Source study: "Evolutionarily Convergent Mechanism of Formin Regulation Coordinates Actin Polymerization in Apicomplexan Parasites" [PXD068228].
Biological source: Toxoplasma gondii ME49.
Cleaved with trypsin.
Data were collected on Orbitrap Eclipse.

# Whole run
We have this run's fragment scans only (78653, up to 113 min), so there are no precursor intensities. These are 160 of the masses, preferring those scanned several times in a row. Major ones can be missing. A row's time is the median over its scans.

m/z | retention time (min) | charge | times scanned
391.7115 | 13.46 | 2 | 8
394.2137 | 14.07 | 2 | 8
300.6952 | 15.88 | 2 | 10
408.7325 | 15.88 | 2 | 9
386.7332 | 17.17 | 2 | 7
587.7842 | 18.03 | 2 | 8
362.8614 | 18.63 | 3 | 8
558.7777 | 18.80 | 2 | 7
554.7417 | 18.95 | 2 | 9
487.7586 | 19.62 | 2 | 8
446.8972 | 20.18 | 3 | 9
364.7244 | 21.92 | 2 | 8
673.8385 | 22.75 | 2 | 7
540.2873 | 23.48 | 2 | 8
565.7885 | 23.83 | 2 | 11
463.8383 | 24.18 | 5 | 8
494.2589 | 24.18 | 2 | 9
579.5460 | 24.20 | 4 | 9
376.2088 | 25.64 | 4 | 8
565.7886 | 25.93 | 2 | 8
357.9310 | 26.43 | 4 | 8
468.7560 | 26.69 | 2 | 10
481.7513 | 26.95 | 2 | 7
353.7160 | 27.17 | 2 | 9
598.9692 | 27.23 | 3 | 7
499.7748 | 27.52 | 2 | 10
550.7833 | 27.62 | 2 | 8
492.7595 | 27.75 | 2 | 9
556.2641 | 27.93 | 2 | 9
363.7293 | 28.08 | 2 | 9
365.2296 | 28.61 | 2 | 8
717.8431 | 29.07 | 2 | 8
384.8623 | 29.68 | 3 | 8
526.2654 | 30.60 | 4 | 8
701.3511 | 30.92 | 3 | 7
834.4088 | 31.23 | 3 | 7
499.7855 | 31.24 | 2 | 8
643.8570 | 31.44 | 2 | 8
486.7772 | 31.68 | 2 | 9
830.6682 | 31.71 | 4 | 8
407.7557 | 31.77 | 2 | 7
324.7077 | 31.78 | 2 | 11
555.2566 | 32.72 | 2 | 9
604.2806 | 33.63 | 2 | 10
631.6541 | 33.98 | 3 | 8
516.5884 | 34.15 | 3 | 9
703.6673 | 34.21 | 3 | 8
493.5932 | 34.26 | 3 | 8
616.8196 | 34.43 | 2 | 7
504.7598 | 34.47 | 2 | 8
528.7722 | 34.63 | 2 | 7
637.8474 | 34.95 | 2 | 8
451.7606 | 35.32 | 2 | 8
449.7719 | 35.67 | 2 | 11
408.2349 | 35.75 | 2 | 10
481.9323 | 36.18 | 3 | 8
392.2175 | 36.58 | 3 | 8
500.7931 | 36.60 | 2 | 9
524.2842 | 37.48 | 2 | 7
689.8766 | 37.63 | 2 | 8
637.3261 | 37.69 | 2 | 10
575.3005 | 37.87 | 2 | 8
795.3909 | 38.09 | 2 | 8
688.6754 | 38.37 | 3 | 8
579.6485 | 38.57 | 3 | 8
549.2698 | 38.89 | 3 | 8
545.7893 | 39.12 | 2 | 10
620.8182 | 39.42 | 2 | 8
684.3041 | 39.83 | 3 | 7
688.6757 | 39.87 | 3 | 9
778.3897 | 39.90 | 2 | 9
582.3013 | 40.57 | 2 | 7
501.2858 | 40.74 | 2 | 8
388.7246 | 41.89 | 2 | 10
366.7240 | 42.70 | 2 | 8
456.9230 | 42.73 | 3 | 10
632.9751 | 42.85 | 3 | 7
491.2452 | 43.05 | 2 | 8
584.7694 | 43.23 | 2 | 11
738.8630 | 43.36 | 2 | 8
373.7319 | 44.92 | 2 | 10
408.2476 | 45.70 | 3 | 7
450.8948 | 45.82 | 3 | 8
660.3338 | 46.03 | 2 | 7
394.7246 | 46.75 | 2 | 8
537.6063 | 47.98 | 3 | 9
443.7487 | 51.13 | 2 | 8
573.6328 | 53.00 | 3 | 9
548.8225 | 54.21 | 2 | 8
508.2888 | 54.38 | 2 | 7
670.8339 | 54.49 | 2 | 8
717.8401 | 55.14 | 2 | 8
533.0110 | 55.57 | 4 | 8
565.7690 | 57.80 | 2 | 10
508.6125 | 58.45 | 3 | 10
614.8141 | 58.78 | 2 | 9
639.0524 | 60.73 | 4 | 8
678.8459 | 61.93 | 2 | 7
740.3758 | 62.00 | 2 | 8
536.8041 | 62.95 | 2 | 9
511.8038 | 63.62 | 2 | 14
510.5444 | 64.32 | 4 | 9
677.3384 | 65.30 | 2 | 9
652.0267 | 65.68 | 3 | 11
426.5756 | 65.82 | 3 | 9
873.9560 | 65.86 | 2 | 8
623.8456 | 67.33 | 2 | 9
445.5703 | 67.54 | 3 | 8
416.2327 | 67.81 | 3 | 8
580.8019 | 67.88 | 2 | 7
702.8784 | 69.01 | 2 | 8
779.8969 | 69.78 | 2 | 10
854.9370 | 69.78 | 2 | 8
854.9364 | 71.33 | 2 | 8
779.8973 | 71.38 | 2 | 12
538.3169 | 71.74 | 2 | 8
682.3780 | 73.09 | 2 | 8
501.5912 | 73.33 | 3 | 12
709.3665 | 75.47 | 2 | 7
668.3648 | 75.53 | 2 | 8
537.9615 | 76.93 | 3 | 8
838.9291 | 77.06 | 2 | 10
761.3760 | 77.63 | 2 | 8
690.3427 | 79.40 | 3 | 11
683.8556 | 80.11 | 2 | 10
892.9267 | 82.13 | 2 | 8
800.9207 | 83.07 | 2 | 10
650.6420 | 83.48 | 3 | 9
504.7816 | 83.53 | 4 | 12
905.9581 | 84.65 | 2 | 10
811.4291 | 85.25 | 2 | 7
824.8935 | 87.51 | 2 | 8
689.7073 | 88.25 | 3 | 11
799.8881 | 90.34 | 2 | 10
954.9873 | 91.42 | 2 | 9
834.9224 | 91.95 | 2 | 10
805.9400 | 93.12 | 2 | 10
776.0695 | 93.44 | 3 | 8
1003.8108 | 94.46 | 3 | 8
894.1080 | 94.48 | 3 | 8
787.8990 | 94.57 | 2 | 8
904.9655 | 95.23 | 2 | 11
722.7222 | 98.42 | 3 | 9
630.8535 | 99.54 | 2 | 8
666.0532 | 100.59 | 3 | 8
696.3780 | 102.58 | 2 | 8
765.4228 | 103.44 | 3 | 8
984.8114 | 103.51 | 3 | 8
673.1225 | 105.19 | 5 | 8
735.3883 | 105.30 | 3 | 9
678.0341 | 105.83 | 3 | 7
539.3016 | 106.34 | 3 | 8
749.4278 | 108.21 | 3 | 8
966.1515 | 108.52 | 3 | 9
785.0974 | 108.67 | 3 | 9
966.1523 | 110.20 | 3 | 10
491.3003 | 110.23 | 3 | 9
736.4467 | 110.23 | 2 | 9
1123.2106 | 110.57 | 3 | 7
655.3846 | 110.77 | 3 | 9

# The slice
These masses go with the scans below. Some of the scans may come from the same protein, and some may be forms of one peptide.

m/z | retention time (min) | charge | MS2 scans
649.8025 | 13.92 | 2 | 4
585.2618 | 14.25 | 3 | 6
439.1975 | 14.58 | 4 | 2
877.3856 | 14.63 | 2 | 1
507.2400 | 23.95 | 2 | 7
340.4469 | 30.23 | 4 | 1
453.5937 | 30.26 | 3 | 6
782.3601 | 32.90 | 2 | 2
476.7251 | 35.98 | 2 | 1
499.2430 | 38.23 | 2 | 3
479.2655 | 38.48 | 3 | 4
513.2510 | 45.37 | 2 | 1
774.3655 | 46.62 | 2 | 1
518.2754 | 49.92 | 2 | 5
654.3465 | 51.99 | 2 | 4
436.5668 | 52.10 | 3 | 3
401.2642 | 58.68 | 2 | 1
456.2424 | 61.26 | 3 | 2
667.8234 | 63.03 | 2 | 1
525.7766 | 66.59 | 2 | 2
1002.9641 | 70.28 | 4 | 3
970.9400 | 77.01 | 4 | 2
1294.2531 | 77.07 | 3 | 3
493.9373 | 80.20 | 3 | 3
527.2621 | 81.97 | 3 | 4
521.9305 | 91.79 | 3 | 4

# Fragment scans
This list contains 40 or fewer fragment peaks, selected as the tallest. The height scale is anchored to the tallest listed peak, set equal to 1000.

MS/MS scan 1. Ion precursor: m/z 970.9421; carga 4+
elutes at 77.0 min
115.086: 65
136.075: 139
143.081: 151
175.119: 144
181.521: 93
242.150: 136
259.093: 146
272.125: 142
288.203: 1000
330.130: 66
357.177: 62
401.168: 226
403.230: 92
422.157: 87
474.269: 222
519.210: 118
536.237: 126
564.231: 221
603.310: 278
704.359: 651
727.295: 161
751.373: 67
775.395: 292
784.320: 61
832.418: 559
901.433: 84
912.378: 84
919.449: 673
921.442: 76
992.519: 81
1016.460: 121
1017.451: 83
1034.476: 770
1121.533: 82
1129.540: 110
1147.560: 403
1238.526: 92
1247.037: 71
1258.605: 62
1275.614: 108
Annotation: 175.119 -> y1+ +R, 288.203 -> y2+ +I, 403.230 -> y3+ +D, 474.269 -> y4+ +A, 603.310 -> y5+ +E, 704.359 -> y6+ +T, 775.395 -> y7+ +A, 832.418 -> y8+ +G, 919.449 -> y9+ +S, 1034.476 -> y10+ +D, 1147.560 -> y11+ +L, 1275.614 -> y12+ +Q, 143.081 -> b2+ +AA, 272.125 -> b3+ +E, 401.168 -> b4+ +E, 564.231 -> b5+ +Y, 727.295 -> b6+ +Y, 784.320 -> b7+ +G, 912.378 -> b8+ +Q, 1247.037 -> b23++, 901.433 -> y9-H2O+, 1016.460 -> y10-H2O+, 1017.451 -> y10-NH3+, 1129.540 -> y11-H2O+, 115.086 -> a2+, 536.237 -> a5+, 242.150 -> int(LQ), 259.093 -> int(EE), 330.130 -> int(AEE), 357.177 -> int(QLD), 422.157 -> int(EEY), 136.075 -> immonium Y
Rank 1: AAEEYYGQDEDTGGQQTEQHLAALQLDSGATEADIR
How sure: 99%

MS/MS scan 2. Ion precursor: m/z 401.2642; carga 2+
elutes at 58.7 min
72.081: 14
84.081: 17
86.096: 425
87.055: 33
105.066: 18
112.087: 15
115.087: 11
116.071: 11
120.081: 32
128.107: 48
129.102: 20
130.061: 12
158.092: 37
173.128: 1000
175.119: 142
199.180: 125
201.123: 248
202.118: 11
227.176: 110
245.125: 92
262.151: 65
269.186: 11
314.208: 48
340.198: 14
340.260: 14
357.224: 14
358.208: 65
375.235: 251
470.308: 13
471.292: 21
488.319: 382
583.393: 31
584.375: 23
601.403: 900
Annotation: 175.119 -> y1+ +R, 262.151 -> y2+ +S, 375.235 -> y3+ +L, 488.319 -> y4+ +L, 601.403 -> y5+ +L, 201.123 -> b2+ +SI, 314.208 -> b3+ +L, 158.092 -> y1-NH3+, 245.125 -> y2-NH3+, 357.224 -> y3-H2O+, 358.208 -> y3-NH3+, 470.308 -> y4-H2O+, 471.292 -> y4-NH3+, 583.393 -> y5-H2O+, 584.375 -> y5-NH3+, 173.128 -> a2+, 199.180 -> int(IL-CO), 227.176 -> int(IL), 340.260 -> int(ILL), 86.096 -> immonium L/I, 112.087 -> immonium R-NH3
Rank 1: SILLLSR
How sure: 45%
Also possible: SLLLLSR 45%; SLLLISR 10%
The sequence fits with Ile and with Leu.

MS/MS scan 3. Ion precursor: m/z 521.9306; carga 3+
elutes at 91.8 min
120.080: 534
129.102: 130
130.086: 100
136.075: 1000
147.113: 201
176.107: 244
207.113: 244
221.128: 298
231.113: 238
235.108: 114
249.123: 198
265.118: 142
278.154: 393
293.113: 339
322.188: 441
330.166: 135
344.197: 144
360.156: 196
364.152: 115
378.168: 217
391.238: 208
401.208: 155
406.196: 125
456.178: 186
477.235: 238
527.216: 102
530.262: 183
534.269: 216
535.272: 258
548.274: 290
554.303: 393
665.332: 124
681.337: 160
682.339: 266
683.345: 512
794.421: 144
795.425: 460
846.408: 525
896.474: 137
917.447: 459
Annotation: 147.113 -> y1+ +K, 278.154 -> y2+ +M, 391.238 -> y3+ +L, 554.303 -> y4+ +Y, 683.345 -> y5+ +E, 846.408 -> y6+ +Y, 917.447 -> y7+ +A, 249.123 -> b2+ +FT, 378.168 -> b3+ +E, 477.235 -> b4+ +V, 548.274 -> b5+ +A, 129.102 -> y1-H2O+, 130.086 -> y1-NH3+, 665.332 -> y5-H2O+, 535.272 -> y9-H2O++, 231.113 -> b2-H2O+, 360.156 -> b3-H2O+, 530.262 -> b5-H2O+, 221.128 -> a2+, 207.113 -> int(AY-CO), 235.108 -> int(AY), 265.118 -> int(YE-CO), 293.113 -> int(YE), 330.166 -> int(TEV), 364.152 -> int(AYE), 406.196 -> int(EYL), 456.178 -> int(YEY), 527.216 -> int(AYEY), 120.080 -> immonium F, 136.075 -> immonium Y
Rank 1: FTEVAVAYEYLMK
How sure: 99%

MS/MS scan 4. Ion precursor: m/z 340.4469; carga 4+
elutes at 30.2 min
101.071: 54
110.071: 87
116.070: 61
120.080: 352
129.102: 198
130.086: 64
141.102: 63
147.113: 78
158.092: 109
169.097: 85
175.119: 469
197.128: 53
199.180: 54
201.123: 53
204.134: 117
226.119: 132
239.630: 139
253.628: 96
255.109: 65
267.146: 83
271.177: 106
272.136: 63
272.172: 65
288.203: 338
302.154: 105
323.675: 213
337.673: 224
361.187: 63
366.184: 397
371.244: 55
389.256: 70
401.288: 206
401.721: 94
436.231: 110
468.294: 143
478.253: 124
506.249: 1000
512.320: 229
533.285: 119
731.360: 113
Annotation: 175.119 -> y1+ +R, 288.203 -> y2+ +L, 401.288 -> y3+ +L, 272.136 -> b2+ +DR, 506.249 -> b4+ +PH, 253.628 -> b4++, 302.154 -> b5++ +P, 337.673 -> b6++ +A, 731.360 -> b7+ +G, 366.184 -> b7++, 158.092 -> y1-NH3+, 271.177 -> y2-NH3+, 512.320 -> y4-NH3+, 255.109 -> b2-NH3+, 478.253 -> a4+, 141.102 -> int(PA-CO), 169.097 -> int(PA), 226.119 -> int(PAG), 101.071 -> immonium Q, 110.071 -> immonium H
Rank 1: DRPHPAGVQLLR
How sure: 99%

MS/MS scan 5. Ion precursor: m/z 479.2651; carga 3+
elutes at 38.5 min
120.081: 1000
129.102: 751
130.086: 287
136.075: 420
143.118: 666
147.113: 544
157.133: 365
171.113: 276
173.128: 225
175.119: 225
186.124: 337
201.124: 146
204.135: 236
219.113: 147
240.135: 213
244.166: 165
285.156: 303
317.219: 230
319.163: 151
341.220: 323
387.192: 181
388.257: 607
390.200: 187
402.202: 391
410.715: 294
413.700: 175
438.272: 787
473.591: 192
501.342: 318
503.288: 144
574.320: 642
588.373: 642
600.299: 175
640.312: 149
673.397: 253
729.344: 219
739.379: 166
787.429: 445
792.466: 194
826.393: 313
Annotation: 147.113 -> y1+ +K, 317.219 -> y3+ +GL, 388.257 -> y4+ +A, 501.342 -> y5+ +L, 588.373 -> y6+ +S, 792.466 -> y8+ +GF, 129.102 -> y1-H2O+, 130.086 -> y1-NH3+, 240.135 -> b2-H2O+, 473.591 -> precursor-NH3+++, 120.081 -> immonium F
Rank 1: KEKEEGFSLAGLK
How sure: 98%

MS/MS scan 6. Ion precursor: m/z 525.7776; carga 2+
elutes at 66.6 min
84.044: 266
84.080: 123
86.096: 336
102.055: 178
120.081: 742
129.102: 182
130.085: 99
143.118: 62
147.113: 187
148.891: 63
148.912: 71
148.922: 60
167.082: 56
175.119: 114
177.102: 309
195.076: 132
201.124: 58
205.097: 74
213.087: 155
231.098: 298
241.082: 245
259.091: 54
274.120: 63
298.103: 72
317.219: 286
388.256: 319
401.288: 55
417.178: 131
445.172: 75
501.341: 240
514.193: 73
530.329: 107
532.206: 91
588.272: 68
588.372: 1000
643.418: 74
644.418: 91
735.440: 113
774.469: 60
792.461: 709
Relative to scan 5, this peptide measures about 385.23 Da lighter. The peaks in common include scan 5's y1+, y3+, y4+, y5+, y6+ and y8+.
Annotation: 147.113 -> y1+ +K, 317.219 -> y3+ +GL, 388.256 -> y4+ +A, 501.341 -> y5+ +L, 588.372 -> y6+ +S, 735.440 -> y7+ +F, 792.461 -> y8+ +G, 259.091 -> b2+ +EE, 129.102 -> y1-H2O+, 130.085 -> y1-NH3+, 241.082 -> b2-H2O+, 298.103 -> b3-H2O+, 445.172 -> b4-H2O+, 532.206 -> b5-H2O+, 102.055 -> a1+, 231.098 -> a2+, 177.102 -> int(GF-CO), 201.124 -> int(SL), 205.097 -> int(GF), 84.044 -> immonium E-H2O, 84.080 -> immonium K-NH3, 86.096 -> immonium L/I, 120.081 -> immonium F
Rank 1: EEGFSLAGLK
How sure: 99%

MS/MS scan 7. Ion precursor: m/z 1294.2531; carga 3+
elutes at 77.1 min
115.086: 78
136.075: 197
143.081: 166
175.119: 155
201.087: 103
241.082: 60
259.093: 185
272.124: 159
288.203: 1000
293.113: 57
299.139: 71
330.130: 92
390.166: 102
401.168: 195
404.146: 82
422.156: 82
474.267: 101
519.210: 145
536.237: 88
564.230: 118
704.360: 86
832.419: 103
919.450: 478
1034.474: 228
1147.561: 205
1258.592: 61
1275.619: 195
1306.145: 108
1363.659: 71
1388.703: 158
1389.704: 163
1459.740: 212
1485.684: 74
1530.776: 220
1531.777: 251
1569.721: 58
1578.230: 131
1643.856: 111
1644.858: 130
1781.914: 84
Same neutral mass as scan 1, at another charge and at about the same time. The peaks in common include that scan's y2+, y4+, y6+, y8+, y9+, y10+, y11+ and y12+.
Annotation: 175.119 -> y1+ +R, 288.203 -> y2+ +I, 474.267 -> y4+ +AD, 704.360 -> y6+ +TE, 832.419 -> y8+ +GA, 919.450 -> y9+ +S, 1034.474 -> y10+ +D, 1147.561 -> y11+ +L, 1275.619 -> y12+ +Q, 1388.703 -> y13+ +L, 1459.740 -> y14+ +A, 1530.776 -> y15+ +A, 1643.856 -> y16+ +L, 143.081 -> b2+ +AA, 272.124 -> b3+ +E, 401.168 -> b4+ +E, 564.230 -> b5+ +Y, 1258.592 -> y12-NH3+, 115.086 -> a2+, 536.237 -> a5+, 201.087 -> int(AE), 241.082 -> int(EE-H2O), 259.093 -> int(EE), 293.113 -> int(EY), 330.130 -> int(AEE), 404.146 -> int(EEY-H2O), 422.156 -> int(EEY), 136.075 -> immonium Y, 1389.704 -> y13+ isotope, 1531.777 -> y15+ isotope, 1644.858 -> y16+ isotope
Rank 1: AAEEYYGQDEDTGGQQTEQHLAALQLDSGATEADIR
How sure: 90%

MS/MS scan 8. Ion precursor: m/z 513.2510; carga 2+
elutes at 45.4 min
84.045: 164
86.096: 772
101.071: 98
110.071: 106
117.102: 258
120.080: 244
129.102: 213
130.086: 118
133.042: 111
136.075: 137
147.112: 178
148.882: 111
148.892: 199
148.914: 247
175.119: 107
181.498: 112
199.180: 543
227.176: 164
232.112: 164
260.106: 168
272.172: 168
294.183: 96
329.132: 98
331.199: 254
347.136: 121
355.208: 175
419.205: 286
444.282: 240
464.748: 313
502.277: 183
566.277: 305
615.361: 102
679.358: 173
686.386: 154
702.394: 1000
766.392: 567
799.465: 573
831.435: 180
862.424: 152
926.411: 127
Annotation: 175.119 -> y1+ +R, 419.205 -> y3+ +PM(ox), 566.277 -> y4+ +F, 679.358 -> y5+ +L, 766.392 -> y6+ +S, 926.411 -> y7+ +C(cam), 260.106 -> b2+ +VC(cam), 347.136 -> b3+ +S, 355.208 -> y3-CH4SO+, 502.277 -> y4-CH4SO+, 615.361 -> y5-CH4SO+, 702.394 -> y6-CH4SO+, 862.424 -> y7-CH4SO+, 329.132 -> b3-H2O+, 232.112 -> a2+, 86.096 -> immonium L/I, 120.080 -> immonium F, 133.042 -> immonium C(cam)
Rank 1: VC(cam)SLFPM(ox)R
How sure: 99%

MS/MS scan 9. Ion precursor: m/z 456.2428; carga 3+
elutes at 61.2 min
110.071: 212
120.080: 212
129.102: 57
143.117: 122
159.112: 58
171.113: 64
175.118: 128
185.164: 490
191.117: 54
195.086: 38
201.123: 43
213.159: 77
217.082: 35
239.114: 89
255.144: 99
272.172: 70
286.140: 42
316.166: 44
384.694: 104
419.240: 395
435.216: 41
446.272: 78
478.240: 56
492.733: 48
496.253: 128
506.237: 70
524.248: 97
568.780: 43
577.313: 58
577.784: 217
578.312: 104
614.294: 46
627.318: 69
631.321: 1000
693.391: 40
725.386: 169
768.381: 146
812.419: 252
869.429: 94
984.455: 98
Annotation: 175.118 -> y1+ +R, 272.172 -> y2+ +P, 419.240 -> y3+ +F, 631.321 -> y5+ +PD, 316.166 -> y5++, 768.381 -> y6+ +H, 384.694 -> y6++, 869.429 -> y7+ +T, 435.216 -> y7++, 984.455 -> y8+ +D, 492.733 -> y8++, 577.784 -> y10++ +GL, 627.318 -> y11++ +V, 213.159 -> b2+ +LV, 255.144 -> y2-NH3+, 614.294 -> y5-NH3+, 568.780 -> y10-H2O++, 185.164 -> a2+, 143.117 -> int(GL-CO), 171.113 -> int(GL), 217.082 -> int(DT), 239.114 -> int(TH), 286.140 -> int(GLD), 110.071 -> immonium H, 120.080 -> immonium F
Rank 1: LVGLDTHPDFPR
How sure: 99%

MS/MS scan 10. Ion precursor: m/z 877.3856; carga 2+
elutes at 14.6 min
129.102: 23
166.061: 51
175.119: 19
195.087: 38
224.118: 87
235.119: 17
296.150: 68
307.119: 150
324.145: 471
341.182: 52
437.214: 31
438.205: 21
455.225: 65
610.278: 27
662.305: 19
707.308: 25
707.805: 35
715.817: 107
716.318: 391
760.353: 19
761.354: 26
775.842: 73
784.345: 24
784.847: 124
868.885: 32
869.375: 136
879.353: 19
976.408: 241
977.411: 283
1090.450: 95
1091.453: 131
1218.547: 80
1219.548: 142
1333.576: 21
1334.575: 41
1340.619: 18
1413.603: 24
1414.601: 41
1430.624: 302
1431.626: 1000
Annotation: 175.119 -> y1+ +R, 662.305 -> y6+, 879.353 -> y8+ +GC(cam), 976.408 -> y9+ +P, 1090.450 -> y10+ +N, 1218.547 -> y11+ +K, 1333.576 -> y12+ +D, 1430.624 -> y13+ +P, 715.817 -> y13++, 784.345 -> y14++ +H, 324.145 -> b2+ +WH, 1413.603 -> y13-NH3+, 707.308 -> y13-NH3++, 760.353 -> b6-H2O+, 296.150 -> a2+, 341.182 -> int(PDK), 455.225 -> int(PDKN), 707.805 -> y13-NH3++ isotope, 977.411 -> y9+ isotope, 1414.601 -> y13-NH3+ isotope
Rank 1: WHPDKNPGC(cam)AGC(cam)QAR
How sure: 99%

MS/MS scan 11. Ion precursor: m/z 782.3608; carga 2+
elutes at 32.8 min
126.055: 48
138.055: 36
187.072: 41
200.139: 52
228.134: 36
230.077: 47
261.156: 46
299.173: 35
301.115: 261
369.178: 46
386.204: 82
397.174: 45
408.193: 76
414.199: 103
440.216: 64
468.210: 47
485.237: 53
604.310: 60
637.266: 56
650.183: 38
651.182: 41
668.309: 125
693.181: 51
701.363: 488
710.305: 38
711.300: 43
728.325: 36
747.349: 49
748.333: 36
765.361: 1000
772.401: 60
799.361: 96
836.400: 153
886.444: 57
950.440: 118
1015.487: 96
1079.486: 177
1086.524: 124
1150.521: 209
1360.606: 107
Annotation: 261.156 -> y2+ +NK, 408.193 -> y3+ +M(ox), 668.309 -> y5+ +PY, 765.361 -> y6+ +P, 836.400 -> y7+ +A, 950.440 -> y8+ +N, 1079.486 -> y9+ +E, 1150.521 -> y10+ +A, 187.072 -> b2+ +AD, 301.115 -> b3+ +N, 414.199 -> b4+ +L, 485.237 -> b5+ +A, 728.325 -> b7+ +EN, 799.361 -> b8+ +A, 604.310 -> y5-CH4SO+, 701.363 -> y6-CH4SO+, 748.333 -> y6-NH3+, 772.401 -> y7-CH4SO+, 886.444 -> y8-CH4SO+, 1015.487 -> y9-CH4SO+, 1086.524 -> y10-CH4SO+, 397.174 -> b4-NH3+, 468.210 -> b5-NH3+, 711.300 -> b7-NH3+, 386.204 -> a4+, 200.139 -> int(NL-CO), 228.134 -> int(NL), 230.077 -> int(DN), 299.173 -> int(NLA)
Rank 1: ADNLAENAPPYM(ox)NK
How sure: 99%

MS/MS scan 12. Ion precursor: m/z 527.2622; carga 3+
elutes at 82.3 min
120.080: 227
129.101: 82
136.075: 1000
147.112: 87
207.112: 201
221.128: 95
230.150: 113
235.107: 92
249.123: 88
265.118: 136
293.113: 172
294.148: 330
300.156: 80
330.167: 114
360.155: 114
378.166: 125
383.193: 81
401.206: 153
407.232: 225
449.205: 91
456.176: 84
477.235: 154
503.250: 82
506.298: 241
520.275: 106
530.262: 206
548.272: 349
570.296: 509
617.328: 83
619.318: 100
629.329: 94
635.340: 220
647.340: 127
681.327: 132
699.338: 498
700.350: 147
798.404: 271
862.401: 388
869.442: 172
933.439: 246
Compared with scan 3, the neutral mass is about 15.99 Da heavier. Shared peaks include that scan's b2+, b3+, b4+, b5+ and y1+. Moved by the same mass: scan 3's y2+ to 294.148, y3+ to 407.232, y4+ to 570.296, y5+ to 699.338, y6+ to 862.401.
Annotation: 147.112 -> y1+ +K, 294.148 -> y2+ +M(ox), 407.232 -> y3+ +L, 570.296 -> y4+ +Y, 699.338 -> y5+ +E, 862.401 -> y6+ +Y, 933.439 -> y7+ +A, 249.123 -> b2+ +FT, 378.166 -> b3+ +E, 477.235 -> b4+ +V, 548.272 -> b5+ +A, 647.340 -> b6+ +V, 129.101 -> y1-H2O+, 230.150 -> y2-CH4SO+, 506.298 -> y4-CH4SO+, 635.340 -> y5-CH4SO+, 681.327 -> y5-H2O+, 798.404 -> y6-CH4SO+, 869.442 -> y7-CH4SO+, 360.155 -> b3-H2O+, 530.262 -> b5-H2O+, 629.329 -> b6-H2O+, 221.128 -> a2+, 520.275 -> a5+, 207.112 -> int(AY-CO), 235.107 -> int(AY), 265.118 -> int(YE-CO), 293.113 -> int(YE), 300.156 -> int(EVA), 330.167 -> int(TEV), 401.206 -> int(TEVA), 456.176 -> int(YEY), 120.080 -> immonium F, 136.075 -> immonium Y
Rank 1: FTEVAVAYEYLM(ox)K
How sure: 99%

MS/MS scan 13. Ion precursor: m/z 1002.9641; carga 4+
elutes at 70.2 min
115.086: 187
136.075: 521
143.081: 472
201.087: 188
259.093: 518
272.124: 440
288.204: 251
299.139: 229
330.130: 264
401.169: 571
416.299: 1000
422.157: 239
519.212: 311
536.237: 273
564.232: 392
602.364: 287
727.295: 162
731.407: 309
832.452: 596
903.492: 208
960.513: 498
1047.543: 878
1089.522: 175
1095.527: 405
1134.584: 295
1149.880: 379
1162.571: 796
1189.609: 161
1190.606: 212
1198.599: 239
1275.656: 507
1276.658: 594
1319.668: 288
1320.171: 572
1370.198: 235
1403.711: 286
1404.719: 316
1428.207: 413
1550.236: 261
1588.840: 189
Against scan 1, this peptide measures about 128.09 Da heavier. Recurring here: scan 1's b2+, b3+, b4+, b5+ and b6+. Moved by the same mass: scan 1's y2+ to 416.299 (y3+ here), y4+ to 602.364 (y5+ here), y5+ to 731.407 (y6+ here), y6+ to 832.452 (y7+ here), y7+ to 903.492 (y8+ here).
Annotation: 416.299 -> y3+ +IRK, 602.364 -> y5+ +AD, 731.407 -> y6+ +E, 832.452 -> y7+ +T, 903.492 -> y8+ +A, 960.513 -> y9+ +G, 1047.543 -> y10+ +S, 1162.571 -> y11+ +D, 1275.656 -> y12+ +L, 1403.711 -> y13+ +Q, 143.081 -> b2+ +AA, 272.124 -> b3+ +E, 401.169 -> b4+ +E, 564.232 -> b5+ +Y, 727.295 -> b6+ +Y, 1189.609 -> y22-NH3++, 115.086 -> a2+, 536.237 -> a5+, 201.087 -> int(AE), 259.093 -> int(EE), 330.130 -> int(AEE), 422.157 -> int(EEY), 136.075 -> immonium Y, 1276.658 -> y12+ isotope, 1404.719 -> y13+ isotope
Rank 1: AAEEYYGQDEDTGGQQTEQHLAALQLDSGATEADIRK
How sure: 90%

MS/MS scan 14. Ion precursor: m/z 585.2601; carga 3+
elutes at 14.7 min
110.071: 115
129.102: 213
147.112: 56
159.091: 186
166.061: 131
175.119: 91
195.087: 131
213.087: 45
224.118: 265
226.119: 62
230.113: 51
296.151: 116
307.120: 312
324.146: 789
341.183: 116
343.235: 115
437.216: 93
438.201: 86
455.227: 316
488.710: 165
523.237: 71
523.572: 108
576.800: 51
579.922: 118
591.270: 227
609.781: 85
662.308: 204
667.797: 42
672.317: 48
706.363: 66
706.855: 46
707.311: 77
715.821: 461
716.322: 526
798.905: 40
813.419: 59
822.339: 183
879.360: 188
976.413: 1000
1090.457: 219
The same neutral mass as scan 10, in a different charge state and at about the same time. Recurring here: that scan's b2+, y1+, y6+, y8+, y9+, y10+ and y13++.
Annotation: 175.119 -> y1+ +R, 591.270 -> y5+, 662.308 -> y6+ +A, 822.339 -> y7+ +C(cam), 879.360 -> y8+ +G, 976.413 -> y9+ +P, 488.710 -> y9++, 1090.457 -> y10+ +N, 609.781 -> y11++ +K, 715.821 -> y13++ +PD, 523.237 -> y14+++ +H, 324.146 -> b2+ +WH, 707.311 -> y13-NH3++, 296.151 -> a2+, 213.087 -> int(PD), 341.183 -> int(PDK), 455.227 -> int(PDKN), 110.071 -> immonium H, 159.091 -> immonium W, 523.572 -> y14+++ isotope, 716.322 -> y13++ isotope
Rank 1: WHPDKNPGC(cam)AGC(cam)QAR
How sure: 99%

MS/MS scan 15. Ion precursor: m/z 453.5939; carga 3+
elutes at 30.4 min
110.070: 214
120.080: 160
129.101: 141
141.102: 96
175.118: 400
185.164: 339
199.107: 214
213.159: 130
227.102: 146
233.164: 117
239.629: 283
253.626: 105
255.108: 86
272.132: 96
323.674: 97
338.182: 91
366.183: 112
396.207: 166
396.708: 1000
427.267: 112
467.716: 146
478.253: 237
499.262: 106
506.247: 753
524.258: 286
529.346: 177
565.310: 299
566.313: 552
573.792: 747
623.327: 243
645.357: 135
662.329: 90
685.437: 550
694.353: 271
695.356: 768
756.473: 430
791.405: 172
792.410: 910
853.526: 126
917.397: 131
The same neutral mass as scan 4, at another charge and at about the same time. Shared peaks include that scan's b2+, b4+, b4++, b7++ and y1+.
Annotation: 175.118 -> y1+ +R, 529.346 -> y4+ +QLL, 685.437 -> y6+ +GV, 756.473 -> y7+ +A, 853.526 -> y8+ +P, 427.267 -> y8++, 272.132 -> b2+ +DR, 506.247 -> b4+ +PH, 253.626 -> b4++, 366.183 -> b7++ +PAG, 255.108 -> b2-NH3+, 478.253 -> a4+, 110.070 -> immonium H
Rank 1: DRPHPAGVQLLR
How sure: 99%

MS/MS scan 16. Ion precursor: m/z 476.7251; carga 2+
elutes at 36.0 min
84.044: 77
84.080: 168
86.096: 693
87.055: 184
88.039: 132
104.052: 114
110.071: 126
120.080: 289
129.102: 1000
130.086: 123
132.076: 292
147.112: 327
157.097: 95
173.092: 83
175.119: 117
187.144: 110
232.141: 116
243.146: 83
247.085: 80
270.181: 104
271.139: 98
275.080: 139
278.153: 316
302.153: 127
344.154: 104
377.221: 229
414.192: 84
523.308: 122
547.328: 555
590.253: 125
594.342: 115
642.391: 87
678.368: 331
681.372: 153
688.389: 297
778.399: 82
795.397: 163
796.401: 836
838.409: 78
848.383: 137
Annotation: 147.112 -> y1+ +K, 278.153 -> y2+ +M, 377.221 -> y3+ +V, 547.328 -> y5+ +GI, 678.368 -> y6+ +M, 275.080 -> b2+ +NC(cam), 129.102 -> y1-H2O+, 130.086 -> y1-NH3+, 87.055 -> a1+, 247.085 -> a2+, 270.181 -> int(GIV), 302.153 -> int(MGI), 84.080 -> immonium K-NH3, 86.096 -> immonium L/I, 104.052 -> immonium M
Rank 1: NC(cam)MGIVMK
How sure: 99%

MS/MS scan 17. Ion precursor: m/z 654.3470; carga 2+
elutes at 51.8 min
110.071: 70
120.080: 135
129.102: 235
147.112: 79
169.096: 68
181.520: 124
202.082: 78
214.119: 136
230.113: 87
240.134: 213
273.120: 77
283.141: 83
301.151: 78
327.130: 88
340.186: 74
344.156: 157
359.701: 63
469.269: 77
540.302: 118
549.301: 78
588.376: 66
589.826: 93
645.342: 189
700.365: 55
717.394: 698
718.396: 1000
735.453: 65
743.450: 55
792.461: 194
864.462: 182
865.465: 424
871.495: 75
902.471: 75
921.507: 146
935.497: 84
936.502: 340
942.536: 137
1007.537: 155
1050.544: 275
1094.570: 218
Compared with scan 5, this peptide measures about 128.09 Da lighter. The peaks in common include scan 5's y1+, y6+ and y8+.
Annotation: 147.112 -> y1+ +K, 588.376 -> y6+, 735.453 -> y7+ +F, 792.461 -> y8+ +G, 921.507 -> y9+ +E, 1050.544 -> y10+ +E, 589.826 -> y11++ +K, 129.102 -> y1-H2O+, 240.134 -> b2-H2O+, 645.342 -> precursor-H2O++, 120.080 -> immonium F
Rank 1: EKEEGFSLAGLK
How sure: 99%

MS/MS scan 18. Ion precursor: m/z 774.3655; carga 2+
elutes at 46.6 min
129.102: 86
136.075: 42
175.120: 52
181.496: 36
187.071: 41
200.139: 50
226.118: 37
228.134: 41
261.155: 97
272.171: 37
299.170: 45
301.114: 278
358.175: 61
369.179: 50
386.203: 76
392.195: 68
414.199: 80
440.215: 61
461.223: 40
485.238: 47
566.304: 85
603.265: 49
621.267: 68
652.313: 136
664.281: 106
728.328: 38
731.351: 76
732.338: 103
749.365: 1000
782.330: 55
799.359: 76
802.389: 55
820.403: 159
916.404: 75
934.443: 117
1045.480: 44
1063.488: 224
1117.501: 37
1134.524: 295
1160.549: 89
Against scan 11, this peptide measures about 15.99 Da lighter. Recurring here: scan 11's b2+, b3+, b4+, b5+, b7+, b8+ and y2+. Moved by the same mass: scan 11's y3+ to 392.195, y5+ to 652.313, y6+ to 749.365, y7+ to 820.403, y8+ to 934.443.
Annotation: 261.155 -> y2+ +NK, 392.195 -> y3+ +M, 652.313 -> y5+ +PY, 749.365 -> y6+ +P, 820.403 -> y7+ +A, 934.443 -> y8+ +N, 1063.488 -> y9+ +E, 1134.524 -> y10+ +A, 187.071 -> b2+ +AD, 301.114 -> b3+ +N, 414.199 -> b4+ +L, 485.238 -> b5+ +A, 728.328 -> b7+ +EN, 799.359 -> b8+ +A, 129.102 -> y1-H2O+, 732.338 -> y6-NH3+, 1045.480 -> y9-H2O+, 1117.501 -> y10-NH3+, 782.330 -> b8-NH3+, 386.203 -> a4+, 200.139 -> int(NL-CO), 228.134 -> int(NL), 299.170 -> int(NLA), 358.175 -> int(PPY), 136.075 -> immonium Y
Rank 1: ADNLAENAPPYMNK
How sure: 99%

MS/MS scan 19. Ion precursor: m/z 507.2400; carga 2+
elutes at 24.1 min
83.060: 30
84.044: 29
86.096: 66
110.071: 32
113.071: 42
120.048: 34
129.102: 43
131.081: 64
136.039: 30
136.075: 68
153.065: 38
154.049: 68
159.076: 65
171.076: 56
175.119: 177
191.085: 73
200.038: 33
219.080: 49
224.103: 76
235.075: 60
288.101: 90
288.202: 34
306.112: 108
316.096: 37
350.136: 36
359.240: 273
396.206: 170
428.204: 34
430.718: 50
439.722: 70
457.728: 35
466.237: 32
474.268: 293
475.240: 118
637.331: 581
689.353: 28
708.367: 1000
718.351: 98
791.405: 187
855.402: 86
Annotation: 175.119 -> y1+ +R, 288.202 -> y2+ +L, 359.240 -> y3+ +A, 474.268 -> y4+ +D, 637.331 -> y5+ +Y, 708.367 -> y6+ +A, 855.402 -> y7+ +M(ox), 428.204 -> y7++, 159.076 -> b2+ +AS, 306.112 -> b3+ +M(ox), 791.405 -> y7-CH4SO+, 396.206 -> y7-CH4SO++, 288.101 -> b3-H2O+, 131.081 -> a2+, 475.240 -> precursor-CH4SO++, 191.085 -> int(M(ox)A-CO), 219.080 -> int(M(ox)A), 235.075 -> int(SM(ox)), 350.136 -> int(AYD), 86.096 -> immonium L/I, 136.075 -> immonium Y
Rank 1: ASM(ox)AYDALR
How sure: 99%

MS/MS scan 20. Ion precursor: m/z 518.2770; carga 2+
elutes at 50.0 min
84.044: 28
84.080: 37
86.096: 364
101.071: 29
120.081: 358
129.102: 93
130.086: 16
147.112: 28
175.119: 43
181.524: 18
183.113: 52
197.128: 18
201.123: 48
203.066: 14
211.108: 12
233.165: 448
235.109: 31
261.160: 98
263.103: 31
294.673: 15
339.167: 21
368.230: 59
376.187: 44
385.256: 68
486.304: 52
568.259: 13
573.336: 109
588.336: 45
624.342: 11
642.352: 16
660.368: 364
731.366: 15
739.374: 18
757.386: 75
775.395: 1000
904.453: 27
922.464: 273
Annotation: 175.119 -> y1+ +R, 385.256 -> y3+ +PL, 486.304 -> y4+ +T, 573.336 -> y5+ +S, 660.368 -> y6+ +S, 775.395 -> y7+ +D, 922.464 -> y8+ +F, 261.160 -> b2+ +LF, 376.187 -> b3+ +D, 368.230 -> y3-NH3+, 642.352 -> y6-H2O+, 757.386 -> y7-H2O+, 904.453 -> y8-H2O+, 233.165 -> a2+, 203.066 -> int(DS), 235.109 -> int(FD-CO), 263.103 -> int(FD), 86.096 -> immonium L/I, 120.081 -> immonium F
Rank 1: LFDSSTPLR
How sure: 99%

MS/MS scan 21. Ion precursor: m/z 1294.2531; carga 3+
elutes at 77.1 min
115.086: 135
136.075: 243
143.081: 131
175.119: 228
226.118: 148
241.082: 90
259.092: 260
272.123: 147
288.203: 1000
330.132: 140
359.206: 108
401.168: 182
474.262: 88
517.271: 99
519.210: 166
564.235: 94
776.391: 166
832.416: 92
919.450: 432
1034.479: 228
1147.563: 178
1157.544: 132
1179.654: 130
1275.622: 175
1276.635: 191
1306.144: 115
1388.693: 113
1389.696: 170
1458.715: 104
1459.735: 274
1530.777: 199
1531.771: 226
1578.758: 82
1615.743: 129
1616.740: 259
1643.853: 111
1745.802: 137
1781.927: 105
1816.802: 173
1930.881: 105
The same precursor as scan 7 and at about the same time. Shared peaks include scan 7's y9+, y10+, y11+, y12+, y13+, y14+, y15+ and y16+.
Annotation: 175.119 -> y1+ +R, 288.203 -> y2+ +I, 474.262 -> y4+ +AD, 832.416 -> y8+, 919.450 -> y9+ +S, 1034.479 -> y10+ +D, 1147.563 -> y11+ +L, 1275.622 -> y12+ +Q, 1388.693 -> y13+ +L, 1459.735 -> y14+ +A, 1530.777 -> y15+ +A, 1643.853 -> y16+ +L, 143.081 -> b2+ +AA, 272.123 -> b3+ +E, 401.168 -> b4+ +E, 564.235 -> b5+ +Y, 115.086 -> a2+, 241.082 -> int(EE-H2O), 259.092 -> int(EE), 330.132 -> int(AEE), 136.075 -> immonium Y, 1276.635 -> y12+ isotope, 1389.696 -> y13+ isotope, 1531.771 -> y15+ isotope
Rank 1: AAEEYYGQDEDTGGQQTEQHLAALQLDSGATEADIR
How sure: 90%

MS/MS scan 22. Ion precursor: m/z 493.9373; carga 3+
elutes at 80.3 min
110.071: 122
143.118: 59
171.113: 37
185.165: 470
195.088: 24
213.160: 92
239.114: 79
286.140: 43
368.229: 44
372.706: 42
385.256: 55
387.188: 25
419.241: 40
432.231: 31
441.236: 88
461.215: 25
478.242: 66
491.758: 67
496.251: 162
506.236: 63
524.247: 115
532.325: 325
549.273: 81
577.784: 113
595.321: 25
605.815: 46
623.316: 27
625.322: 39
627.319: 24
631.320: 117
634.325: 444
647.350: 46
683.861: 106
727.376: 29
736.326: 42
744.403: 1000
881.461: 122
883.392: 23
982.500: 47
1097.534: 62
Relative to scan 9, the neutral mass is about 113.08 Da heavier. The peaks in common include scan 9's b2+. Moved by the same mass, divided by the ion's charge: scan 9's y2+ to 385.256 (y3+ here), y3+ to 532.325 (y4+ here), y5+ to 744.403 (y6+ here), y5++ to 372.706 (y6++ here), y6+ to 881.461 (y7+ here).
Annotation: 385.256 -> y3+ +PRL, 532.325 -> y4+ +F, 647.350 -> y5+ +D, 744.403 -> y6+ +P, 372.706 -> y6++, 881.461 -> y7+ +H, 441.236 -> y7++, 491.758 -> y8++ +T, 1097.534 -> y9+ +D, 549.273 -> y9++, 605.815 -> y10++ +L, 634.325 -> y11++ +G, 683.861 -> y12++ +V, 213.160 -> b2+ +LV, 368.229 -> y3-NH3+, 727.376 -> y6-NH3+, 432.231 -> y7-H2O++, 625.322 -> y11-H2O++, 185.165 -> a2+, 143.118 -> int(GL-CO), 171.113 -> int(GL), 239.114 -> int(TH), 286.140 -> int(GLD), 387.188 -> int(GLDT), 110.071 -> immonium H
Rank 1: LVGLDTHPDFPRL
How sure: 99%

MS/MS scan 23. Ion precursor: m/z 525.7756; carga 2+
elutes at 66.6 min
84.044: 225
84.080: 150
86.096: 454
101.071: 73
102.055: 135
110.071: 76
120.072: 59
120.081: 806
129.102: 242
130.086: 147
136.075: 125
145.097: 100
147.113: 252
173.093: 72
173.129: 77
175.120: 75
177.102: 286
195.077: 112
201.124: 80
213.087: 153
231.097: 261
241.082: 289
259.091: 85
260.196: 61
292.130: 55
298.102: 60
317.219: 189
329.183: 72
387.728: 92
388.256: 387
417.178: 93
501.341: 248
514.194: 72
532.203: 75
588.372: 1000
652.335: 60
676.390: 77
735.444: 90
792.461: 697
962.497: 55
Same precursor as scan 6 and at about the same time. The peaks in common include that scan's b2+, y1+, y3+, y4+, y5+, y6+, y7+ and y8+.
Annotation: 147.113 -> y1+ +K, 260.196 -> y2+ +L, 317.219 -> y3+ +G, 388.256 -> y4+ +A, 501.341 -> y5+ +L, 588.372 -> y6+ +S, 735.444 -> y7+ +F, 792.461 -> y8+ +G, 259.091 -> b2+ +EE, 129.102 -> y1-H2O+, 130.086 -> y1-NH3+, 387.728 -> y8-H2O++, 241.082 -> b2-H2O+, 298.102 -> b3-H2O+, 532.203 -> b5-H2O+, 102.055 -> a1+, 231.097 -> a2+, 173.129 -> int(SL-CO), 201.124 -> int(SL), 292.130 -> int(GFS), 329.183 -> int(SLAG), 84.044 -> immonium E-H2O, 84.080 -> immonium K-NH3, 86.096 -> immonium L/I, 120.081 -> immonium F
Rank 1: EEGFSLAGLK
How sure: 99%

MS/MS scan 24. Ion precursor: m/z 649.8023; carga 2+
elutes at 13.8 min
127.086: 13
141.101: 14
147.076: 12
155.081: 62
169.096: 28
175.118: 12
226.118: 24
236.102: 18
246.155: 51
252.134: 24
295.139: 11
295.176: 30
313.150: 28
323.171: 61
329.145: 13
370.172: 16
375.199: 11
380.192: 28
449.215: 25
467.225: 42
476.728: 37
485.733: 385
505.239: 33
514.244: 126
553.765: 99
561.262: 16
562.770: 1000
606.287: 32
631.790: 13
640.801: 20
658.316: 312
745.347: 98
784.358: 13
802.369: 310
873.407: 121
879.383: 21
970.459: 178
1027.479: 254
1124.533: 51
Annotation: 175.118 -> y1+ +R, 246.155 -> y2+ +A, 375.199 -> y3+ +E, 561.262 -> y5+ +GE, 658.316 -> y6+ +P, 745.347 -> y7+ +S, 802.369 -> y8+ +G, 873.407 -> y9+ +A, 970.459 -> y10+ +P, 485.733 -> y10++, 1027.479 -> y11+ +G, 514.244 -> y11++, 1124.533 -> y12+ +P, 562.770 -> y12++, 606.287 -> y13++ +S, 329.145 -> b4+, 784.358 -> y8-H2O+, 476.728 -> y10-H2O++, 505.239 -> y11-H2O++, 553.765 -> y12-H2O++, 147.076 -> a2+, 640.801 -> precursor-H2O++, 127.086 -> int(PG-CO), 141.101 -> int(PA-CO), 155.081 -> int(PG), 169.096 -> int(PA), 226.118 -> int(GPA), 252.134 -> int(PGP), 313.150 -> int(PAGS), 323.171 -> int(PGPA), 380.192 -> int(PGPAG), 467.225 -> int(PGPAGS)
Rank 1: SSPGPAGSPGEEAR
How sure: 99%

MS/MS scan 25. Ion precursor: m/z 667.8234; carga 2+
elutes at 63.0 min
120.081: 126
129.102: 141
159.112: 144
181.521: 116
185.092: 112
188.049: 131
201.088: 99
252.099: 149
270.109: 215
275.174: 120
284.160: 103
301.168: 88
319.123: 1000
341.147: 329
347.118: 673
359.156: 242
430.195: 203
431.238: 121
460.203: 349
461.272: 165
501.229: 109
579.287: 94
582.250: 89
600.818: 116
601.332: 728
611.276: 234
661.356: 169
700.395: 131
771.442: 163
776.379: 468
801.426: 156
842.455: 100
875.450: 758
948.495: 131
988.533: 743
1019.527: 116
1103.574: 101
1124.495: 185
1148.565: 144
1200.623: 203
Annotation: 275.174 -> y2+ +QK, 461.272 -> y4+ +SV, 661.356 -> y6+ +AE, 776.379 -> y7+ +D, 875.450 -> y8+ +V, 988.533 -> y9+ +L, 347.118 -> b2+ +C(cam)W, 460.203 -> b3+ +L, 129.102 -> y1-H2O+, 319.123 -> a2+, 201.088 -> int(AE)
Rank 1: C(cam)WLVDAESVQK
How sure: 99%
Probable co-eluting peptide: SVEAFEQIAAGGR (2+), giving 431.238 -> y5+, 801.426 -> y8+, 948.495 -> y9+, 1019.527 -> y10+, 1148.565 -> y11+

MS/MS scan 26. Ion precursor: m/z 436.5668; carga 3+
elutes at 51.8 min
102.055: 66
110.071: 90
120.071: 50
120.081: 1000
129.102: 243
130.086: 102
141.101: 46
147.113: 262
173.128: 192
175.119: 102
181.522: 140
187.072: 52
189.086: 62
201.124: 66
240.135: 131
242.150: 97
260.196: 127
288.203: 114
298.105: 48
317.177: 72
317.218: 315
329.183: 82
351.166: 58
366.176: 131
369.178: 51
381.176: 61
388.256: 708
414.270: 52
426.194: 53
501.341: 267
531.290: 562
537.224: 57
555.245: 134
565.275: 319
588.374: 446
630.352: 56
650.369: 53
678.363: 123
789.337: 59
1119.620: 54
Relative to scan 5, this peptide measures about 128.09 Da lighter. Shared peaks include that scan's y1+, y3+, y4+, y5+ and y6+.
Annotation: 147.113 -> y1+ +K, 260.196 -> y2+ +L, 317.218 -> y3+ +G, 388.256 -> y4+ +A, 501.341 -> y5+ +L, 588.374 -> y6+ +S, 129.102 -> y1-H2O+, 130.086 -> y1-NH3+, 240.135 -> b2-H2O+, 369.178 -> b3-H2O+, 555.245 -> b5-H2O+, 789.337 -> b7-H2O+, 102.055 -> a1+, 173.128 -> int(SL-CO), 187.072 -> int(EG), 201.124 -> int(SL), 242.150 -> int(LAG), 329.183 -> int(SLAG), 120.081 -> immonium F
Rank 1: EKEEGFSLAGLK
How sure: 99%

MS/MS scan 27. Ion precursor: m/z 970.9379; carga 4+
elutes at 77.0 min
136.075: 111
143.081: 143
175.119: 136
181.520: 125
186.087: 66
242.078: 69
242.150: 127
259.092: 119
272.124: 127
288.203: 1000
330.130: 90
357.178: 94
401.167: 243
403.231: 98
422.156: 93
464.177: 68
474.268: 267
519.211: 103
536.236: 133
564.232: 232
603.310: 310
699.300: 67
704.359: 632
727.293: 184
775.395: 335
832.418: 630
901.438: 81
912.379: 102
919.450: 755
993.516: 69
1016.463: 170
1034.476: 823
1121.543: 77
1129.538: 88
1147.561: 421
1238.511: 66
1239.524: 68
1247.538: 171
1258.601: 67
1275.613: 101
The same neutral mass as scan 7, at another charge and at about the same time. The peaks in common include that scan's y2+, y4+, y6+, y8+, y9+, y10+, y11+ and y12+.
Annotation: 175.119 -> y1+ +R, 288.203 -> y2+ +I, 403.231 -> y3+ +D, 474.268 -> y4+ +A, 603.310 -> y5+ +E, 704.359 -> y6+ +T, 775.395 -> y7+ +A, 832.418 -> y8+ +G, 919.450 -> y9+ +S, 1034.476 -> y10+ +D, 1147.561 -> y11+ +L, 1275.613 -> y12+ +Q, 143.081 -> b2+ +AA, 272.124 -> b3+ +E, 401.167 -> b4+ +E, 564.232 -> b5+ +Y, 727.293 -> b6+ +Y, 912.379 -> b8+ +GQ, 901.438 -> y9-H2O+, 1016.463 -> y10-H2O+, 1258.601 -> y12-NH3+, 1238.511 -> b23-NH3++, 536.236 -> a5+, 699.300 -> a6+, 186.087 -> int(GQ), 242.150 -> int(LQ), 259.092 -> int(EE), 330.130 -> int(AEE), 357.178 -> int(QLD), 422.156 -> int(EEY), 464.177 -> int(YGQD), 136.075 -> immonium Y
Rank 1: AAEEYYGQDEDTGGQQTEQHLAALQLDSGATEADIR
How sure: 99%

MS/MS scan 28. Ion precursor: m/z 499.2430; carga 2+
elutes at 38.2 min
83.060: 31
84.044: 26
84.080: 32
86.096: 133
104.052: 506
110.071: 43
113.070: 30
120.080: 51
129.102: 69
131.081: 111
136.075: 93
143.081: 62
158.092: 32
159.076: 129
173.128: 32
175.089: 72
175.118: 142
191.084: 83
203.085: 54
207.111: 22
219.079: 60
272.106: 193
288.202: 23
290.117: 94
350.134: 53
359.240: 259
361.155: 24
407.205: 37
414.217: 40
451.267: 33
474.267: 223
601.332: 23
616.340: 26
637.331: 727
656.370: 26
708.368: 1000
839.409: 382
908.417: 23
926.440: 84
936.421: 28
Against scan 19, this peptide measures about 15.99 Da lighter. Recurring here: scan 19's b2+, y1+, y2+, y3+, y4+, y5+ and y6+. Shifted by that mass: scan 19's b3+ to 290.117, y7+ to 839.409.
Annotation: 175.118 -> y1+ +R, 288.202 -> y2+ +L, 359.240 -> y3+ +A, 474.267 -> y4+ +D, 637.331 -> y5+ +Y, 708.368 -> y6+ +A, 839.409 -> y7+ +M, 926.440 -> y8+ +S, 159.076 -> b2+ +AS, 290.117 -> b3+ +M, 361.155 -> b4+ +A, 158.092 -> y1-NH3+, 272.106 -> b3-H2O+, 131.081 -> a2+, 175.089 -> int(MA-CO), 191.084 -> int(SM-CO), 203.085 -> int(MA), 219.079 -> int(SM), 350.134 -> int(AYD), 86.096 -> immonium L/I, 104.052 -> immonium M, 136.075 -> immonium Y
Rank 1: ASMAYDALR
How sure: 99%

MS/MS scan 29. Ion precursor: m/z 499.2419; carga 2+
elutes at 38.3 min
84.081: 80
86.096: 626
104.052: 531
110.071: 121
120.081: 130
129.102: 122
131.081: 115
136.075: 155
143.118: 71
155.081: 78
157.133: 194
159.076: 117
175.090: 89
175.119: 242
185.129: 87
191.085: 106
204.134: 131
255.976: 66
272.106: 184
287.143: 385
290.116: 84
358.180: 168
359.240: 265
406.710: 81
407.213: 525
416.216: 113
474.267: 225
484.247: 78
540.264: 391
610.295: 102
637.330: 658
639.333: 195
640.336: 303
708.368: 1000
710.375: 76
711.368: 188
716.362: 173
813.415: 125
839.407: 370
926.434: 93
Same precursor as scan 28 and at about the same time. The peaks in common include scan 28's b3+, y1+, y3+, y4+, y5+, y6+, y7+ and y8+.
Annotation: 175.119 -> y1+ +R, 359.240 -> y3+ +AL, 474.267 -> y4+ +D, 637.330 -> y5+ +Y, 708.368 -> y6+ +A, 839.407 -> y7+ +M, 926.434 -> y8+ +S, 159.076 -> b2+ +AS, 290.116 -> b3+ +M, 272.106 -> b3-H2O+, 131.081 -> a2+, 157.133 -> int(AL-CO), 185.129 -> int(AL), 86.096 -> immonium L/I, 104.052 -> immonium M, 136.075 -> immonium Y
Rank 1: ASMAYDALR
How sure: 99%

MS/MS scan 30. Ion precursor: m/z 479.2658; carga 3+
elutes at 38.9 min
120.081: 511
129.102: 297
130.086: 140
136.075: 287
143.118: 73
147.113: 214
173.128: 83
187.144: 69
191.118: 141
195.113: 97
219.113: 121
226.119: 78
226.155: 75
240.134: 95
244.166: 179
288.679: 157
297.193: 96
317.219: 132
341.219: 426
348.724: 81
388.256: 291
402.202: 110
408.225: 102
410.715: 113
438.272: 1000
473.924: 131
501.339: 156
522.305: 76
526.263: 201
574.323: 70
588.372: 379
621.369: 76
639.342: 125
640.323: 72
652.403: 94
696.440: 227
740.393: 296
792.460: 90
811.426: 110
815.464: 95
Same precursor as scan 5 and at about the same time. Shared peaks include scan 5's y1+, y3+, y4+, y5+, y6+ and y8+.
Annotation: 147.113 -> y1+ +K, 317.219 -> y3+ +GL, 388.256 -> y4+ +A, 501.339 -> y5+ +L, 588.372 -> y6+ +S, 792.460 -> y8+ +GF, 129.102 -> y1-H2O+, 130.086 -> y1-NH3+, 240.134 -> b2-H2O+, 120.081 -> immonium F
Rank 1: KEKEEGFSLAGLK
How sure: 99%

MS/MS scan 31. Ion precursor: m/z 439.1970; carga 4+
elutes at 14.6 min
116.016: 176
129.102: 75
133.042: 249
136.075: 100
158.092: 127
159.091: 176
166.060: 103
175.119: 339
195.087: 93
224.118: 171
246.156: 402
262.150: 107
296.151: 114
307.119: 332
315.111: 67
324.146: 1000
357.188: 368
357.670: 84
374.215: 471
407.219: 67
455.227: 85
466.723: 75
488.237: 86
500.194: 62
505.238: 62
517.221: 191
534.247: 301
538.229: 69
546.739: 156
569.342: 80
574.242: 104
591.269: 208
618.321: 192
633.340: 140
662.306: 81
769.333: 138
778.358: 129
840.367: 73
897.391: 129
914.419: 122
Same neutral mass as scan 14, at another charge and at about the same time. Shared peaks include that scan's b2+, y1+, y5+ and y6+.
Annotation: 175.119 -> y1+ +R, 246.156 -> y2+ +A, 374.215 -> y3+ +Q, 534.247 -> y4+ +C(cam), 591.269 -> y5+ +G, 662.306 -> y6+ +A, 324.146 -> b2+ +WH, 778.358 -> b6+, 466.723 -> b8++ +PG, 546.739 -> b9++ +C(cam), 158.092 -> y1-NH3+, 357.188 -> y3-NH3+, 517.221 -> y4-NH3+, 574.242 -> y5-NH3+, 914.419 -> b8-H2O+, 538.229 -> b9-NH3++, 296.151 -> a2+, 315.111 -> int(PGC(cam)), 455.227 -> int(PDKN), 133.042 -> immonium C(cam), 159.091 -> immonium W
Rank 1: WHPDKNPGC(cam)AGC(cam)QAR
How sure: 99%

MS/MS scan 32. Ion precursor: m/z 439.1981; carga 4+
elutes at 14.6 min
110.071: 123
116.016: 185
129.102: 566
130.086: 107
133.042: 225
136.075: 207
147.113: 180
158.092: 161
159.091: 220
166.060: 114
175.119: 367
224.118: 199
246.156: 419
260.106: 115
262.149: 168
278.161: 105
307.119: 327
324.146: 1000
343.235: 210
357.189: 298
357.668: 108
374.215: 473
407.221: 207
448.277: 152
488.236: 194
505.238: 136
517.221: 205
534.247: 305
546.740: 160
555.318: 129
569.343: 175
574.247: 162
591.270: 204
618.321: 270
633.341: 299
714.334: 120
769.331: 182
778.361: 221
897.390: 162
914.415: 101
The same precursor as scan 31 and at about the same time. The peaks in common include scan 31's b2+, b6+, b9++, y1+, y2+, y3+, y4+ and y5+.
Annotation: 175.119 -> y1+ +R, 246.156 -> y2+ +A, 374.215 -> y3+ +Q, 534.247 -> y4+ +C(cam), 591.270 -> y5+ +G, 324.146 -> b2+ +WH, 778.361 -> b6+, 546.740 -> b9++ +PGC(cam), 158.092 -> y1-NH3+, 357.189 -> y3-NH3+, 517.221 -> y4-NH3+, 574.247 -> y5-NH3+, 110.071 -> immonium H, 133.042 -> immonium C(cam), 159.091 -> immonium W
Rank 1: WHPDKNPGC(cam)AGC(cam)QAR
How sure: 99%

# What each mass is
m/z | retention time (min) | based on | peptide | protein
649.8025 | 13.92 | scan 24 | SSPGPAGSPGEEAR | DnaJ domain-containing protein (A0A125YZM0)
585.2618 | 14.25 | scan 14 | WHPDKNPGC(cam)AGC(cam)QAR | DnaJ domain-containing protein (A0A125YZM0)
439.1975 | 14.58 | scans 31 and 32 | WHPDKNPGC(cam)AGC(cam)QAR | DnaJ domain-containing protein (A0A125YZM0)
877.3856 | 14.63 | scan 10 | WHPDKNPGC(cam)AGC(cam)QAR | DnaJ domain-containing protein (A0A125YZM0)
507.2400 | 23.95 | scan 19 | ASM(ox)AYDALR | DnaJ domain-containing protein (A0A125YZM0)
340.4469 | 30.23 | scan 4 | DRPHPAGVQLLR | Exonuclease 1 (S8G5D9)
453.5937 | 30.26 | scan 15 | DRPHPAGVQLLR | Exonuclease 1 (S8G5D9)
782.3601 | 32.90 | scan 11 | ADNLAENAPPYM(ox)NK | Exonuclease 1 (S8G5D9)
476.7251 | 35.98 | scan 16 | NC(cam)MGIVMK | Exonuclease 1 (S8G5D9)
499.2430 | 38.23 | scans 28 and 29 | ASMAYDALR | DnaJ domain-containing protein (A0A125YZM0)
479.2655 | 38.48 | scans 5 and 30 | KEKEEGFSLAGLK | DnaJ domain-containing protein (A0A125YZM0)
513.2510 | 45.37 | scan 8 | VC(cam)SLFPM(ox)R | Exonuclease 1 (S8G5D9)
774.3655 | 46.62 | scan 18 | ADNLAENAPPYMNK | Exonuclease 1 (S8G5D9)
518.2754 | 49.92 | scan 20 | LFDSSTPLR | DnaJ domain-containing protein (A0A125YZM0)
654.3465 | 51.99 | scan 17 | EKEEGFSLAGLK | DnaJ domain-containing protein (A0A125YZM0)
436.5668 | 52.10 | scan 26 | EKEEGFSLAGLK | DnaJ domain-containing protein (A0A125YZM0)
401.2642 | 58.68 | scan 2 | SILLLSR (I or L uncertain) | Exonuclease 1 (S8G5D9)
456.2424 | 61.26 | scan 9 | LVGLDTHPDFPR | Exonuclease 1 (S8G5D9)
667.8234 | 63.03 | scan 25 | C(cam)WLVDAESVQK | Exonuclease 1 (S8G5D9)
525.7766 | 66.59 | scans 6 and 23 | EEGFSLAGLK | DnaJ domain-containing protein (A0A125YZM0)
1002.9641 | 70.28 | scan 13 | AAEEYYGQDEDTGGQQTEQHLAALQLDSGATEADIRK | DnaJ domain-containing protein (A0A125YZM0)
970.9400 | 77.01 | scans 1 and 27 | AAEEYYGQDEDTGGQQTEQHLAALQLDSGATEADIR | DnaJ domain-containing protein (A0A125YZM0)
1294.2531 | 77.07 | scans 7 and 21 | AAEEYYGQDEDTGGQQTEQHLAALQLDSGATEADIR | DnaJ domain-containing protein (A0A125YZM0)
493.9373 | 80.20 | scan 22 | LVGLDTHPDFPRL | Exonuclease 1 (S8G5D9)
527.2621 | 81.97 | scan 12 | FTEVAVAYEYLM(ox)K | DnaJ domain-containing protein (A0A125YZM0)
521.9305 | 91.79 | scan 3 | FTEVAVAYEYLMK | DnaJ domain-containing protein (A0A125YZM0)

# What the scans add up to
- Scans 1, 3, 5, 6, 7, 10, 12, 13, 14, 17, 19, 20, 21, 23, 24, 26, 27, 28, 29, 30, 31 and 32: 10 peptides of DnaJ domain-containing protein (TGME49_232050, A0A125YZM0). These scans cover residues 91-99, 105-118, 137-149, 152-160, 184-220 and 229-256 of its 869 residues.
- Scans 2, 4, 8, 9, 11, 15, 16, 18, 22 and 25: 8 peptides of Exonuclease 1 (TGME49_212250, S8G5D9). These scans cover residues 424-434, 468-481, 548-559, 570-584, 655-662 and 755-767 of its 767 residues.